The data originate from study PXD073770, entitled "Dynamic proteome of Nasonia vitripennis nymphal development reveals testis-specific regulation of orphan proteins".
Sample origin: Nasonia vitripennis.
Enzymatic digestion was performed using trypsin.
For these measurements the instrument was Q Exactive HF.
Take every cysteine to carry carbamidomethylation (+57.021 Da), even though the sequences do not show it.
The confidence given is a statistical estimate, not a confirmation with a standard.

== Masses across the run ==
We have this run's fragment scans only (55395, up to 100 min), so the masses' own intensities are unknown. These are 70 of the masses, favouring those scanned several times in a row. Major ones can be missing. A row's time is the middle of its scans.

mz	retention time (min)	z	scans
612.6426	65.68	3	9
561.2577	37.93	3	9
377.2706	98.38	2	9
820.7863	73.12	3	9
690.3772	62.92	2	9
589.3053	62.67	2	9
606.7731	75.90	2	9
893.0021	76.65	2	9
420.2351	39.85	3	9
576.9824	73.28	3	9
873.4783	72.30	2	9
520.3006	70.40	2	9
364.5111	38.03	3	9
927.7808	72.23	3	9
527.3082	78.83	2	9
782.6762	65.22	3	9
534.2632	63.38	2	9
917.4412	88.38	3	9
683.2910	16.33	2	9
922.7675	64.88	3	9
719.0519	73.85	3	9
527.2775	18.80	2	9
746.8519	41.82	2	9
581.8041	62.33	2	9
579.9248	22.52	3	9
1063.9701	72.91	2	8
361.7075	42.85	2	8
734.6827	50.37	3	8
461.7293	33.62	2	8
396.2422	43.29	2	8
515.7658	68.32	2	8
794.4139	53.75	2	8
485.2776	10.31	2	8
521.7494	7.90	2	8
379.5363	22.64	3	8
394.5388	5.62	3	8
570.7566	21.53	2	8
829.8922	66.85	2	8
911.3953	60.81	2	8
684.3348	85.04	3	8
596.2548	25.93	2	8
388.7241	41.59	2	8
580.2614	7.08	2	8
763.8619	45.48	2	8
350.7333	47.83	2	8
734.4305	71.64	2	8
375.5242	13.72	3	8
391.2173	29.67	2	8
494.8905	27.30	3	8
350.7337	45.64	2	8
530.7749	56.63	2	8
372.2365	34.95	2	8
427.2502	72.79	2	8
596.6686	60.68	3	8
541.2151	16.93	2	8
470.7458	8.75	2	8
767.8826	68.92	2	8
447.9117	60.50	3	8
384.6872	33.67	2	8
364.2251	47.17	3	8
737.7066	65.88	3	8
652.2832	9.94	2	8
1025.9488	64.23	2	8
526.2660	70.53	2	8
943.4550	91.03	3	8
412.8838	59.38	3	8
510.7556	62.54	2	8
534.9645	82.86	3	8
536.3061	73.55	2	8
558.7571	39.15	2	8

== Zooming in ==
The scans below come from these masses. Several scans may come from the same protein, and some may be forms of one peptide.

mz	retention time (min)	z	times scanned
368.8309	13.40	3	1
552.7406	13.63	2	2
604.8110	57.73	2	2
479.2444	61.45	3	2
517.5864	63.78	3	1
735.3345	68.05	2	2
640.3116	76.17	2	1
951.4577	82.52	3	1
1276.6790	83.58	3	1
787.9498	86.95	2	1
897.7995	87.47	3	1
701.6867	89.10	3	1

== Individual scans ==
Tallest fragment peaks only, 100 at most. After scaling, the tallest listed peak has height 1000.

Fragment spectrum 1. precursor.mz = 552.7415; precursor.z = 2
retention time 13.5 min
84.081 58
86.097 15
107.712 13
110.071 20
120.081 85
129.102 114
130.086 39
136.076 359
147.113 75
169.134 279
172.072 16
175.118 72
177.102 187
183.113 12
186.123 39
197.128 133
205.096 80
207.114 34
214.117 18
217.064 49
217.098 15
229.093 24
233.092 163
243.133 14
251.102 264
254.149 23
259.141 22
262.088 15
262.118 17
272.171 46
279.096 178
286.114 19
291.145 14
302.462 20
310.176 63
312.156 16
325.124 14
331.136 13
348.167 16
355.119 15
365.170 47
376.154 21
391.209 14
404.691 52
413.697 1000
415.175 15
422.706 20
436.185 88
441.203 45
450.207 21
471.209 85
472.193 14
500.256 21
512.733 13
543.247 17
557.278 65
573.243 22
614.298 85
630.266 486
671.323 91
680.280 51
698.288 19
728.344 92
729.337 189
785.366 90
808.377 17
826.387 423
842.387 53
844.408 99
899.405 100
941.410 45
Annotation: y7 2+ = 413.697; y5 = 630.266; y7 = 826.387; imm Y = 136.076; internal PV-CO = 169.134; a2 = 251.102; y6 = 729.337; b2 = 279.096; internal PV = 197.128; y1-H2O = 129.102; y3 = 436.185; y8 2+ = 471.209; y1 = 147.113; imm K-NH3 = 84.081; y7-H2O 2+ = 404.691; internal PVGHCE = 680.280; y6 2+ = 365.170; y8 = 941.410; y1-NH3 = 130.086; internal PVG = 254.149; y4 = 573.243; b3 = 376.154; imm H = 110.071; y7-H2O = 808.377; internal DPV = 312.156; internal GHC = 355.119; internal PVGH = 391.209
Candidate peptides:
1) YDPVGHCEK - confident
Protein: Proteasome subunit beta type-1 (100121041, A0A7M7GFD8)

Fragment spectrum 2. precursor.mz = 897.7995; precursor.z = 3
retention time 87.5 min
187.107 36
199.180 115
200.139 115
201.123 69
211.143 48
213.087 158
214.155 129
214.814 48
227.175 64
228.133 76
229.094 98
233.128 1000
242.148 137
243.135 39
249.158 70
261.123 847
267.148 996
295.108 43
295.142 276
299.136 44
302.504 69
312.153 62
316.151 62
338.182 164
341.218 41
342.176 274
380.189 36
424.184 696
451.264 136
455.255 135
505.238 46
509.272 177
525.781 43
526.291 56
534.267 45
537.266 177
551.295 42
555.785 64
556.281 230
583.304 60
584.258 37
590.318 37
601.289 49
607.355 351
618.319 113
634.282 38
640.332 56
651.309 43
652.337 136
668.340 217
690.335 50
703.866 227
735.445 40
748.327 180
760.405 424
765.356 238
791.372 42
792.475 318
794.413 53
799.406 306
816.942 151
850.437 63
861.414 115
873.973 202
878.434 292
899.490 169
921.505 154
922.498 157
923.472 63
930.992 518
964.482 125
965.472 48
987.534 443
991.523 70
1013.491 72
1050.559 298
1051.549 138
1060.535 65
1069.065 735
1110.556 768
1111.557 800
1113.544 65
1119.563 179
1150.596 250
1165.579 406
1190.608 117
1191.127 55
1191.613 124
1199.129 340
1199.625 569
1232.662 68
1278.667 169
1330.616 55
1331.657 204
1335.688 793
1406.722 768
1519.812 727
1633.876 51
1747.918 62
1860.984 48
Annotation: internal PY-CO = 233.128; a2 = 267.148; internal PY = 261.123; y12 = 1335.688; y13 = 1406.722; y19 2+ = 1069.065; y14 = 1519.812; internal PYY = 424.184; y21 2+ isotope = 1199.625; y17 2+ = 930.992; y18 2+ = 987.534; y14 2+ = 760.405; y10 = 1165.579; y5 = 607.355; y21 2+ = 1199.129; y7 = 792.475; y9 = 1050.559; b2 = 295.142; internal INN = 342.176; y20 2+ = 1150.596; internal PYYINN = 765.356; y13 2+ = 703.866; y12 2+ = 668.340; y16 2+ = 873.973; internal PYYI = 537.266; y11 = 1278.667; y2 = 338.182; y8 = 921.505; y15 2+ = 816.942; internal LAG = 242.148; y3 = 451.264; y21-NH3 2+ = 1190.608; internal IN-CO = 200.139; internal NN = 229.094; internal IN = 228.133; y19-NH3 2+ = 1060.535; y10 2+ = 583.304; y17 = 1860.984; internal YINN = 505.238; internal PYYIN = 651.309; y9 2+ = 525.781; internal NIL = 341.218; y6 = 735.445; y5-NH3 = 590.318
Candidate peptides:
1) FFPYYINNILAGLDEEGKGVIYR - confident
Protein: Proteasome subunit beta type-1 (100121041, A0A7M7GFD8)
Further peaks fit a co-eluting peptide: LIGISTWGIGCAEGYPDVFTNVYR, charge 3, m/z 896.78; its peaks: b2 = 227.175; y4 = 551.295; y5 = 652.337; y6 = 799.406; y9 = 1110.556

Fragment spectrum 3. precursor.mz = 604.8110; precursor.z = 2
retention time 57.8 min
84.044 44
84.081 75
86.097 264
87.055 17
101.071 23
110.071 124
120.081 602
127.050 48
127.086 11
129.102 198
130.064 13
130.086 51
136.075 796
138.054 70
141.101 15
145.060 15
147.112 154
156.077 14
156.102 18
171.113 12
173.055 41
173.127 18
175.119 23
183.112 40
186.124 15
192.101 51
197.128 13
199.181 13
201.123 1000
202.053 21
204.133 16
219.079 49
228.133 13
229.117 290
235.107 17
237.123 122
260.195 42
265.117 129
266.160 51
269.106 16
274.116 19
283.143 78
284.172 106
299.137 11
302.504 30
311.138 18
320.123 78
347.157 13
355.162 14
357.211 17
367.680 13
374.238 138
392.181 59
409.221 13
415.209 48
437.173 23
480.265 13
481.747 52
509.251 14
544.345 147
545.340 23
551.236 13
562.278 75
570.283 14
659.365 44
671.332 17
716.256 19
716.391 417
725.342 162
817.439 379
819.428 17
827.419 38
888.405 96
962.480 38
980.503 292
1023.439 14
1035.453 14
Annotation: a2 = 201.123; imm Y = 136.075; y7 = 716.391; y8 = 817.439; y9 = 980.503; b2 = 229.117; imm L/I = 86.097; y1-H2O = 129.102; y1 = 147.112; y5 = 544.345; y3 = 374.238; internal YT = 265.117; internal YT-CO = 237.123; imm K-NH3 = 84.081; b3 = 392.181; y9-H2O 2+ = 481.747; y1-NH3 = 130.086; y6 = 659.365; y2 = 260.195; internal GD = 173.055; imm N = 87.055; y3-NH3 = 357.211; internal GD-CO = 145.060; internal IN = 228.133; y8 2+ = 409.221; internal GI = 171.113
Candidate peptides:
1) DIYTGDGINIK - confident
Protein: Proteasome subunit beta type-1 (100121041, A0A7M7GFD8)

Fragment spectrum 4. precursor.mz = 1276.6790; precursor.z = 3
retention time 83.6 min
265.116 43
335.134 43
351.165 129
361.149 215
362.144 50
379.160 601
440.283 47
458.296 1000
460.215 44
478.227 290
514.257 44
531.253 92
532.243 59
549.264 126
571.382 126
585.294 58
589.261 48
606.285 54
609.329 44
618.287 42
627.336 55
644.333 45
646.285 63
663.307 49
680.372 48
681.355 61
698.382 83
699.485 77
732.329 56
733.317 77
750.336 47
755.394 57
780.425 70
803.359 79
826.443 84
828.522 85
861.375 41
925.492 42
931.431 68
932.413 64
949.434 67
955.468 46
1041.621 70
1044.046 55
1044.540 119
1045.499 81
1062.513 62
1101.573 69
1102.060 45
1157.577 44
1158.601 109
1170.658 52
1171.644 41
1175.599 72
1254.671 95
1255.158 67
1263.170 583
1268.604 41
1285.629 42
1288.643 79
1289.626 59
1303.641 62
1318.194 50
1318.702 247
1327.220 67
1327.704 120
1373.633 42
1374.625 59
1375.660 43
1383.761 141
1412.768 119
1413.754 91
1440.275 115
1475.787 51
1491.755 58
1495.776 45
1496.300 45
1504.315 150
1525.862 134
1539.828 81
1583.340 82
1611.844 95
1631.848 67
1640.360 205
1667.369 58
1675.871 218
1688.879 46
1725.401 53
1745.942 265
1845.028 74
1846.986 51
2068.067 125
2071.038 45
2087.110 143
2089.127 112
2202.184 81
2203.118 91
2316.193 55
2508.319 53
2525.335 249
Annotation: y4 = 458.296; b3 = 379.160; y22 2+ = 1263.170; b4 = 478.227; y15 = 1745.942; y22 = 2525.335; y23-NH3 2+ = 1318.702; y32 2+ = 1675.871; b3-H2O = 361.149; y31 2+ = 1640.360; y27 2+ = 1504.315; y18 = 2087.110; y24 2+ = 1383.761; y13 = 1525.862; a3 = 351.165; y5 = 571.382; b5 = 549.264; y12 = 1412.768; y18 2+ isotope = 1044.540; y25 2+ = 1440.275; b13-NH3 = 1158.601; y22-NH3 2+ = 1254.671; y30 2+ = 1611.844; b5-H2O = 531.253; y7 = 828.522; y12-NH3 2+ = 698.382; y29 2+ = 1583.340; y19 = 2202.184; y28 2+ = 1539.828; b12-NH3 = 1045.499; b9-H2O = 803.359; y6 = 699.485; b8-NH3 = 733.317; y16 = 1845.028; b13 = 1175.599; y9 = 1041.621; y19 2+ = 1101.573; b11-H2O = 931.431; b11 = 949.434; y23 2+ = 1327.220; y31-NH3 2+ = 1631.848; b11-NH3 = 932.413; b7-NH3 = 646.285; b12 = 1062.513; b14 = 1303.641; internal PLLDNQ = 681.355; b5-NH3 = 532.243; y32-NH3 2+ = 1667.369; b8-H2O = 732.329; y18 2+ = 1044.046; b6 = 606.285; b33-H2O 2+ = 1725.401; y22-NH3 = 2508.319; y10 = 1170.658; y26 2+ = 1475.787; y23-H2O 2+ = 1318.194; b7 = 663.307; b6-NH3 = 589.261; y4-H2O = 440.283; b8 = 750.336; b16-H2O = 1495.776; b13-H2O = 1157.577; b4-H2O = 460.215; internal TY = 265.116; b14-H2O = 1285.629; b10-NH3 = 861.375
Candidate peptides:
1) NTYVAGGSAGALLQPLLDNQVGYLNQENVEKIPLTK - confident
Protein: Proteasome subunit beta type-1 (100121041, A0A7M7GFD8)

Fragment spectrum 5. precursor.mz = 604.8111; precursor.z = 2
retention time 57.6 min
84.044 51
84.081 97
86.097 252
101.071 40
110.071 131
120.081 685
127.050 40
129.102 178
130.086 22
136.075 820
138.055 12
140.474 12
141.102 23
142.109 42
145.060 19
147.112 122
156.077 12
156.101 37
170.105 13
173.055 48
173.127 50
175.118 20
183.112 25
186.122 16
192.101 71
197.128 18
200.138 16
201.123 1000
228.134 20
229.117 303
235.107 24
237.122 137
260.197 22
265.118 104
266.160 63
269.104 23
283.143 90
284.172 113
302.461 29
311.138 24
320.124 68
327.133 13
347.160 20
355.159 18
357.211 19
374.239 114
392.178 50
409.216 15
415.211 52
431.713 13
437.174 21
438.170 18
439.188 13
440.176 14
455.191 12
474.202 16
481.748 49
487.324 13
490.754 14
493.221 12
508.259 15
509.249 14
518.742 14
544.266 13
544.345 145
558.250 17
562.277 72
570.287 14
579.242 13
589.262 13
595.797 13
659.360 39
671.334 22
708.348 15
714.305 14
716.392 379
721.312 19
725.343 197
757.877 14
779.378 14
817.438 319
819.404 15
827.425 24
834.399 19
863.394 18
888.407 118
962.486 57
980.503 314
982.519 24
Same precursor as scan 3 and at about the same time. Shared peaks include that scan's b3, y1, y2, y3, y5, y7, y8 and y9.
Annotation: a2 = 201.123; imm Y = 136.075; y7 = 716.392; y8 = 817.438; y9 = 980.503; b2 = 229.117; imm L/I = 86.097; y1-H2O = 129.102; y5 = 544.345; internal YT-CO = 237.122; y1 = 147.112; y3 = 374.239; internal YT = 265.118; imm K-NH3 = 84.081; y9-H2O = 962.486; b3 = 392.178; y9-H2O 2+ = 481.748; y1-NH3 = 130.086; y2 = 260.197; internal IN = 228.134; y3-NH3 = 357.211; internal IN-CO = 200.138; y9 2+ = 490.754; y4 = 487.324; prec-H2O 2+ = 595.797
Candidate peptides:
1) DIYTGDGINIK - confident
Protein: Proteasome subunit beta type-1 (100121041, A0A7M7GFD8)
Further peaks fit a co-eluting peptide: GDFYYFMHK, charge 2, m/z 604.27; its peaks: b2 = 173.055; y2 = 284.172; b3 = 320.124; y3 = 415.211; y4 = 562.277; y5 = 725.343; y6 = 888.407

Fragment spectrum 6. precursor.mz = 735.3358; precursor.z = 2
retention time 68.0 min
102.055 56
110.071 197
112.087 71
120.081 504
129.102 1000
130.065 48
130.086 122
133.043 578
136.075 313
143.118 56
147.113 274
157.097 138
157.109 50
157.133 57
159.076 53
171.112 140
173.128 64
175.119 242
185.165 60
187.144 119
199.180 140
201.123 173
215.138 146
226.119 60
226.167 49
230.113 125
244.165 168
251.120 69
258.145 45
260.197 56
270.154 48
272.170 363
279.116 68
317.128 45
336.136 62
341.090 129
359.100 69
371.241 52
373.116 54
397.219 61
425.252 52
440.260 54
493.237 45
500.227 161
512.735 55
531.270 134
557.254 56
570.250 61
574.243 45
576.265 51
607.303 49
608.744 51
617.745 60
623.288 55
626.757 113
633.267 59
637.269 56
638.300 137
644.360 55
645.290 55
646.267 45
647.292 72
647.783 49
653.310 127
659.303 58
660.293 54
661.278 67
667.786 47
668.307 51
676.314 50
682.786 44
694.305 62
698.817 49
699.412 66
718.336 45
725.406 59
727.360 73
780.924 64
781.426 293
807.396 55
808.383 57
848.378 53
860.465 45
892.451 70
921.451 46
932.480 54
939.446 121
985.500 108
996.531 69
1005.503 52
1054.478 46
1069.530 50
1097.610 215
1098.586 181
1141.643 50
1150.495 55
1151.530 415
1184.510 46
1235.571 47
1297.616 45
Annotation: nothing assigned
Candidate peptides: no confident match

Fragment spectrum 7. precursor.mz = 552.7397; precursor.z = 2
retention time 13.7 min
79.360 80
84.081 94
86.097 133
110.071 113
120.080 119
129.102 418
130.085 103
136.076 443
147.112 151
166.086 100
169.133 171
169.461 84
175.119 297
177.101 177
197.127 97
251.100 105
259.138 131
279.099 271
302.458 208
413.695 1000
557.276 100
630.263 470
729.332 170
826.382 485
Same precursor as scan 1 and at about the same time. Recurring here: scan 1's b2, y1, y5, y6, y7 and y7 2+.
Annotation: y7 2+ = 413.695; y7 = 826.382; y5 = 630.263; imm Y = 136.076; y1-H2O = 129.102; b2 = 279.099; internal PV-CO = 169.133; y6 = 729.332; y1 = 147.112; imm H = 110.071; a2 = 251.100; y1-NH3 = 130.085; internal PV = 197.127; imm K-NH3 = 84.081
Candidate peptides:
1) YDPVGHCEK - probable
Protein: Proteasome subunit beta type-1 (100121041, A0A7M7GFD8)

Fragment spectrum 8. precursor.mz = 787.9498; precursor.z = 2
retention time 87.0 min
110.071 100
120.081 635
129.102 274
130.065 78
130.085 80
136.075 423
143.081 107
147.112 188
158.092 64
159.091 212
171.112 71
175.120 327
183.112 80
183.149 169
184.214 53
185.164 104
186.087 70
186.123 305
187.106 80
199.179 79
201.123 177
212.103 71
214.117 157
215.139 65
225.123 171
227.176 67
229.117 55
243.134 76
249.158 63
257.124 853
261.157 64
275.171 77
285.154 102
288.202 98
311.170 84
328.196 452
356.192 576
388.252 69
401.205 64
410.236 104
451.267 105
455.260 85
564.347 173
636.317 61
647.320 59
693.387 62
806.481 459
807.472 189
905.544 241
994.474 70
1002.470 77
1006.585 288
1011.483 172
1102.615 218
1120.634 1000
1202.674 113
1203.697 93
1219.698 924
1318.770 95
Annotation: y9 = 1120.634; y10 = 1219.698; b3 = 257.124; b4 = 356.192; y6 = 806.481; a4 = 328.196; imm Y = 136.075; y1 = 175.120; internal NV-CO = 186.123; y8 = 1006.585; y7 = 905.544; y9-H2O = 1102.615; internal TV = 201.123; y4 = 564.347; internal LE-H2O = 225.123; internal NV = 214.117; y10-NH3 = 1202.674; b2 = 143.081; y3 = 451.267; internal ANV = 285.154; y2 = 288.202; y11 = 1318.770; b5 = 455.260; internal TV-H2O = 183.112; internal LE = 243.134; internal AN = 186.087; internal LE-CO = 215.139; y1-NH3 = 158.092; y5 = 693.387
Candidate peptides:
1) AANVVNTVLELYLR - confident
Protein: Uncharacterized protein (A0A7M7R086)

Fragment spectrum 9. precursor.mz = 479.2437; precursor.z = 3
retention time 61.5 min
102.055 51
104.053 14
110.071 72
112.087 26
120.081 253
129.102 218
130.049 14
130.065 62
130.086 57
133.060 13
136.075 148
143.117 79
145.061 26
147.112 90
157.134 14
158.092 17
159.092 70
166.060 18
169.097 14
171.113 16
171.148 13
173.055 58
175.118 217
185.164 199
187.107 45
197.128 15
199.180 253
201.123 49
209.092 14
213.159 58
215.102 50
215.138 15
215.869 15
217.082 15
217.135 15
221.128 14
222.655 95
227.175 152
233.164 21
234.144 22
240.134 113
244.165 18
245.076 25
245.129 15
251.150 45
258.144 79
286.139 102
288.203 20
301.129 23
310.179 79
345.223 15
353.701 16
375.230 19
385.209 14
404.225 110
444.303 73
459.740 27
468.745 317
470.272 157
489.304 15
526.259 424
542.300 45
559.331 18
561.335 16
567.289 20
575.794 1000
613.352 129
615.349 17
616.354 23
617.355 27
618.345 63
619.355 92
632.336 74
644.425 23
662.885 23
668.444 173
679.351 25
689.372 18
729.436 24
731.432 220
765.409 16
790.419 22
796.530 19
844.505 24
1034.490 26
Annotation: y9 2+ = 575.794; y8 2+ = 526.259; y7 2+ = 468.745; imm F = 120.081; y1 = 175.118; internal IV-CO = 185.164; y6 2+ = 404.225; b3 = 286.139; y3 2+ = 222.655; a3 = 258.144; internal GI-CO = 143.117; y10 2+ = 632.336; y3 = 444.303; b2 = 173.055; internal IV = 213.159; imm E = 102.055; internal VD = 215.102; y4-NH3 = 542.300; internal VD-CO = 187.107; y7-H2O 2+ = 459.740; imm R-NH3 = 112.087; y8-NH3 = 1034.490; a2 = 145.061; internal DE = 245.076; y6-NH3 = 790.419; y4 = 559.331; y5-NH3 = 689.372; y1-NH3 = 158.092; internal GI = 171.113; y5 2+ = 353.701; internal DE-CO = 217.082; b4 = 385.209
Candidate peptides:
1) DGIVDETFDLRR - confident
Protein: Proteasome subunit beta type-1 (100121041, A0A7M7GFD8)

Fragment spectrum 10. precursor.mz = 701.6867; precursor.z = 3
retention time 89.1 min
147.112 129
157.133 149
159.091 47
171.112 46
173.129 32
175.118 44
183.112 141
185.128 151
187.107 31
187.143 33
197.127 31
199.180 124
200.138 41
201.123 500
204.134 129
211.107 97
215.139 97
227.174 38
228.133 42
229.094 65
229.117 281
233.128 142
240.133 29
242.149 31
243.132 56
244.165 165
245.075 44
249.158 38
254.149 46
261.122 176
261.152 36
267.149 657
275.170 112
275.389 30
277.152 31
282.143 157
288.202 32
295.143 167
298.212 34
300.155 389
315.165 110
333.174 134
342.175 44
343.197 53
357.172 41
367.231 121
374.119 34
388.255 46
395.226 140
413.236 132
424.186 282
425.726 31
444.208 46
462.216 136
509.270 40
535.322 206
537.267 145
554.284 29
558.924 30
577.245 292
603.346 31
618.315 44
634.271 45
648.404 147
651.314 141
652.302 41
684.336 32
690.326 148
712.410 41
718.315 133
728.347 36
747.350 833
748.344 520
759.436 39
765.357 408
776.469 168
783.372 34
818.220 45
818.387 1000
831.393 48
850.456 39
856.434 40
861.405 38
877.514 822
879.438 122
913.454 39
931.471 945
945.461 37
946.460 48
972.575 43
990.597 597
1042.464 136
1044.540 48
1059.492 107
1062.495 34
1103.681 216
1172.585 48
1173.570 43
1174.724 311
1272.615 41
Against scan 2, this peptide measures about 588.34 Da lighter. The peaks in common include scan 2's b2. Moved by the same mass: that scan's y6 to 147.112 (y1 here), y7 to 204.134 (y2 here), y8 to 333.174 (y3 here), y9 to 462.216 (y4 here), y10 to 577.245 (y5 here).
Annotation: y8 = 818.387; y9 = 931.471; y7 = 747.350; a2 = 267.149; internal PYYINN = 765.357; y5 = 577.245; internal PYY = 424.186; b2 = 295.143; y6 = 690.326; internal PYYI = 537.267; internal PYYIN = 651.314; y4 = 462.216; b8-NH3 = 1042.464; y3 = 333.174; b5 = 718.315; y1 = 147.112; y2 = 204.134; y3-H2O = 315.165; b8 = 1059.492; b6 = 831.393; b9 = 1172.585; y10 = 1044.540; y4-H2O = 444.208; internal INN = 342.175; y15 2+ = 856.434; y9-H2O = 913.454; b7 = 945.461; internal ILA = 298.212; internal DEE = 374.119; internal LAG = 242.149; y2-NH3 = 187.107
Candidate peptides:
1) FFPYYINNILAGLDEEGK - confident
Protein: Proteasome subunit beta type-1 (100121041, A0A7M7GFD8)
Further peaks fit a co-eluting peptide: EVALLTQIFLGAK, charge 2, m/z 701.92; its peaks: b2 = 229.117; y3 = 275.170; b3 = 300.155; y4 = 388.255; b4 = 413.236; y5 = 535.322; y6 = 648.404; y7 = 776.469; y8 = 877.514; y9 = 990.597; y10 = 1103.681; y11 = 1174.724

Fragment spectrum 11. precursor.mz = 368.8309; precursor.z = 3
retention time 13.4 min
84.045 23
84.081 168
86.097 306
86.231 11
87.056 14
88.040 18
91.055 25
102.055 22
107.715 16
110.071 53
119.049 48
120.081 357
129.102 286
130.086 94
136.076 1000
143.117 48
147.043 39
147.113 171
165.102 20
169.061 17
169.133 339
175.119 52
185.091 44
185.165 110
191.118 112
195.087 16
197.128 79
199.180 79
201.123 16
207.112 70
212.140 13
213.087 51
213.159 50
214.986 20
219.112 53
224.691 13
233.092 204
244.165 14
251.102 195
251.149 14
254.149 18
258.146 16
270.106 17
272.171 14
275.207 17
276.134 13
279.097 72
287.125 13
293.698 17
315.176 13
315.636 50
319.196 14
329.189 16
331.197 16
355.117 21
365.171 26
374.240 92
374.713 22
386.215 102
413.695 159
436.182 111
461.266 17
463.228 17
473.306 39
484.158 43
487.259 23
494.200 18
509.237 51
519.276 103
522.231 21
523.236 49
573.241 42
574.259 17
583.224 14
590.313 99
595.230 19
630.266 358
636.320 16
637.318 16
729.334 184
Same neutral mass as scan 1, in a different charge state and at about the same time. Shared peaks include that scan's b2, y1, y3, y4, y5, y6, y6 2+ and y7 2+.
Annotation: imm Y = 136.076; y5 = 630.266; internal PV-CO = 169.133; y1-H2O = 129.102; a2 = 251.102; y6 = 729.334; y1 = 147.113; imm K-NH3 = 84.081; y7 2+ = 413.695; y3 = 436.182; y1-NH3 = 130.086; internal PV = 197.128; b2 = 279.097; imm H = 110.071; internal DP = 213.087; y5 2+ = 315.636; internal DP-CO = 185.091; internal GHCE = 484.158; y4 = 573.241; y6 2+ = 365.171; imm E-H2O = 84.045; imm E = 102.055; internal GHC = 355.117; imm D = 88.040; internal PVG = 254.149; internal GH = 195.087; y2-H2O = 258.146; y7 3+ = 276.134; y4 2+ = 287.125
Candidate peptides:
1) YDPVGHCEK - confident
Protein: Proteasome subunit beta type-1 (100121041, A0A7M7GFD8)

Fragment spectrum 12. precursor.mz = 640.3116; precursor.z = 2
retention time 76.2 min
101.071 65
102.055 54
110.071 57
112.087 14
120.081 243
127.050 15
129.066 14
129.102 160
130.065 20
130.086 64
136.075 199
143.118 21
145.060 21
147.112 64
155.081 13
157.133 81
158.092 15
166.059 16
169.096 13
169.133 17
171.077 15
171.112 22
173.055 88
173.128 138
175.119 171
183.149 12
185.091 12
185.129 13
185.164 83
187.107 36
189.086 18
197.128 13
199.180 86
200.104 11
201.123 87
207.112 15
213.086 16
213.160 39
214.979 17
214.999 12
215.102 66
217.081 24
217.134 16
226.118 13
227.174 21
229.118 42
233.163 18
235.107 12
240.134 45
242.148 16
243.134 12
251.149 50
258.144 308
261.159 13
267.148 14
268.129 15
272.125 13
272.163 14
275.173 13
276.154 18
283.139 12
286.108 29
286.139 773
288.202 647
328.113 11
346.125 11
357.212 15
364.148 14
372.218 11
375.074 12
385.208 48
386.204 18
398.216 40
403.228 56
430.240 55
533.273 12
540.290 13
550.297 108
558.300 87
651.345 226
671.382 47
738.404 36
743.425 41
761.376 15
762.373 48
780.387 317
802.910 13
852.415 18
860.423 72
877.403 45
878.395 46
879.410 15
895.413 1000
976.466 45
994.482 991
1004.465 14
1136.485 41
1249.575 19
Against scan 9, the neutral mass is about 156.10 Da lighter. The peaks in common include scan 9's b2, b3, b4 and y1. Moved by the same mass: scan 9's y3 to 288.202 (y2 here), y4 to 403.228 (y3 here).
Annotation: y7 = 895.413; y8 = 994.482; b3 = 286.139; y2 = 288.202; y6 = 780.387; a3 = 258.144; imm F = 120.081; y5 = 651.345; y1 = 175.119; y4 = 550.297; b2 = 173.055; internal IV-CO = 185.164; internal VD = 215.102; y3 = 403.228; imm E = 102.055; b4 = 385.208; y6-H2O = 762.373; y7-NH3 = 878.395; y8-H2O = 976.466; internal DL = 229.118; internal IV = 213.160; internal VD-CO = 187.107; internal GI = 171.112; internal GI-CO = 143.118; a2 = 145.060; y3-NH3 = 386.204; a4 = 357.212; b3-H2O = 268.129; y1-NH3 = 158.092; internal TFD = 364.148; imm R-NH3 = 112.087; y4-NH3 = 533.273; internal DET-H2O = 328.113; internal DET = 346.125
Candidate peptides:
1) DGIVDETFDLR - confident
Protein: Proteasome subunit beta type-1 (100121041, A0A7M7GFD8)
Further peaks fit a co-eluting peptide: SLDSWRDEFLIQASPR, charge 3, m/z 640.66; its peaks: b2 = 201.123; y4 = 430.240; y5 = 558.300; y6 = 671.382; b10 = 1249.575

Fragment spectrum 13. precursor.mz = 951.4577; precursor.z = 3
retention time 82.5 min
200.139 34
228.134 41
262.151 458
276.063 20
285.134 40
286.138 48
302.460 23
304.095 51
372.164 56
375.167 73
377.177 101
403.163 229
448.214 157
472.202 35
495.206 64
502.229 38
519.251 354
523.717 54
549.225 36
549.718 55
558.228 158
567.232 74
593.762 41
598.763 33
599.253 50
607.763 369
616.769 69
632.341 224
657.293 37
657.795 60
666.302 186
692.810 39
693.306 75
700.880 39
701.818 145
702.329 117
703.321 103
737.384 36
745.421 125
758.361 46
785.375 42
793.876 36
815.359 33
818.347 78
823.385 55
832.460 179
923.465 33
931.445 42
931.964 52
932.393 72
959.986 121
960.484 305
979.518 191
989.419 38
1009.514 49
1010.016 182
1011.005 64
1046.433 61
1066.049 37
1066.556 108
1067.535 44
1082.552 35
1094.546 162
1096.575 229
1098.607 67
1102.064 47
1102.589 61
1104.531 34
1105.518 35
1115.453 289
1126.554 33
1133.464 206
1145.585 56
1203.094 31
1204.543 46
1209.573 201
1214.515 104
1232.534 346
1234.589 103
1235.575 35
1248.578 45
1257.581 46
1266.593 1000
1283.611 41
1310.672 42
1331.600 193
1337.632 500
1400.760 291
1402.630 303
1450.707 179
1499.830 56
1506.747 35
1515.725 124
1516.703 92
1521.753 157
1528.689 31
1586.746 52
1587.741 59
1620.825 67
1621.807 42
Annotation: y12 = 1266.593; y13 = 1337.632; y2 = 262.151; b12-H2O 2+ = 607.763; y5 = 519.251; b12 = 1232.534; b14 = 1402.630; b11-H2O = 1115.453; y6 = 632.341; b11 = 1133.464; y11 = 1209.573; b13 = 1331.600; y9 = 979.518; b13 2+ = 666.302; y14 = 1450.707; y8 = 832.460; y10 = 1094.546; b11-H2O 2+ = 558.228; y4 = 448.214; y15 = 1521.753; b14 2+ = 701.818; y7 = 745.421; b15 = 1515.725; b12-H2O = 1214.515; b6 = 703.321; y3 = 377.177; b7 = 818.347; b14-NH3 2+ = 693.306; b11 2+ = 567.232; b8 = 932.393; b12 2+ = 616.769; y16 = 1620.825; b9 2+ = 495.206; b10 = 1046.433; b13-NH3 2+ = 657.795; b16 isotope = 1587.741; b3 = 372.164; b10 2+ = 523.717; b16 = 1586.746; a12 = 1204.543; b15 2+ = 758.361; y12-H2O = 1248.578; b16-NH3 2+ = 785.375; b2 = 285.134; b14-H2O 2+ = 692.810; y5-NH3 = 502.229; b9 = 989.419; b13-H2O 2+ = 657.293; b16 2+ = 793.876; y19-H2O 2+ = 923.465
Candidate peptides:
1) HFSPYADNGGSVVALAGDDFSLIAADSR - confident
Protein: Proteasome subunit beta type-1 (100121041, A0A7M7GFD8)

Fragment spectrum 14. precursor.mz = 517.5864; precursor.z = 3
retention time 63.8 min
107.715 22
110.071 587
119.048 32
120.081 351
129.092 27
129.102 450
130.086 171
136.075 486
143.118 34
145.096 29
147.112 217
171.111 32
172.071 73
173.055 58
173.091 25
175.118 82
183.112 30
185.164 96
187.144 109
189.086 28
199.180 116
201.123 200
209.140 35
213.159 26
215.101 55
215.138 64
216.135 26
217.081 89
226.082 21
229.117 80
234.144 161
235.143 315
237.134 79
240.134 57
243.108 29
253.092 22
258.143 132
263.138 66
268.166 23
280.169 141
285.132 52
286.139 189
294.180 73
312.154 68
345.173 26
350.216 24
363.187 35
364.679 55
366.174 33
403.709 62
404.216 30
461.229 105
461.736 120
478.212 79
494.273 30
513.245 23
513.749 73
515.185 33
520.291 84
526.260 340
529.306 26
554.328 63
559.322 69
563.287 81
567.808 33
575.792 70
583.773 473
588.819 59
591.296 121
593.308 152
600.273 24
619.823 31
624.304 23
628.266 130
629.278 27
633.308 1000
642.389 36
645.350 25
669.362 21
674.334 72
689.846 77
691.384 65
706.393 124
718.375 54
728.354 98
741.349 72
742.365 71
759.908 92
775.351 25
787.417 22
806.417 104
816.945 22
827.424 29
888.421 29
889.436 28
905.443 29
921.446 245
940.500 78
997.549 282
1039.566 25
Compared with scan 9, this peptide measures about 115.03 Da heavier. Shared peaks include that scan's b2 and b3. Moved by the same mass, divided by the ion's charge: that scan's y3 to 559.322 (y4 here), y3 2+ to 280.169 (y4 2+ here), y6 2+ to 461.736 (y7 2+ here), y7 2+ to 526.260 (y8 2+ here), y8 2+ to 583.773 (y9 2+ here).
Annotation: y10 2+ = 633.308; y9 2+ = 583.773; imm F = 120.081; y8 2+ = 526.260; b3 = 286.139; y4 2+ = 280.169; a3 = 258.143; y7 2+ = 461.736; y11 2+ = 689.846; y4 = 559.322; b2 = 173.055; y7-NH3 = 905.443; b6 = 629.278; y10-H2O 2+ = 624.304
Candidate peptides:
1) DGIVDETFDLRRD - confident
Protein: Proteasome subunit beta type-1 (100121041, A0A7M7GFD8)

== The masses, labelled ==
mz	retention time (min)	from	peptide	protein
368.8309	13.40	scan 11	YDPVGHCEK	Proteasome subunit beta type-1 (A0A7M7GFD8)
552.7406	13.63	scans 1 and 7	YDPVGHCEK	Proteasome subunit beta type-1 (A0A7M7GFD8)
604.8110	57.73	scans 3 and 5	DIYTGDGINIK	Proteasome subunit beta type-1 (A0A7M7GFD8)
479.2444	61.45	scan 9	DGIVDETFDLRR	Proteasome subunit beta type-1 (A0A7M7GFD8)
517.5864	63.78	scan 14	DGIVDETFDLRRD	Proteasome subunit beta type-1 (A0A7M7GFD8)
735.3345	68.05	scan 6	unassigned	-
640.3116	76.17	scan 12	DGIVDETFDLR	Proteasome subunit beta type-1 (A0A7M7GFD8)
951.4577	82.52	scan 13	HFSPYADNGGSVVALAGDDFSLIAADSR	Proteasome subunit beta type-1 (A0A7M7GFD8)
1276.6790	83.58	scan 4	NTYVAGGSAGALLQPLLDNQVGYLNQENVEKIPLTK	Proteasome subunit beta type-1 (A0A7M7GFD8)
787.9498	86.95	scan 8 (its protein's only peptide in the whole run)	AANVVNTVLELYLR	Uncharacterized protein (A0A7M7R086) (rests on one peptide)
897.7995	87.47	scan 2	FFPYYINNILAGLDEEGKGVIYR	Proteasome subunit beta type-1 (A0A7M7GFD8)
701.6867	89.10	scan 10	FFPYYINNILAGLDEEGK	Proteasome subunit beta type-1 (A0A7M7GFD8)

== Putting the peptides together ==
- Scans 1, 2, 3, 4, 5, 7, 9, 10, 11, 12, 13 and 14: 9 peptides of Proteasome subunit beta type-1 (100121041, A0A7M7GFD8). These scans cover residues 24-51, 124-191, 209-219 and 224-236 of its 236 residues.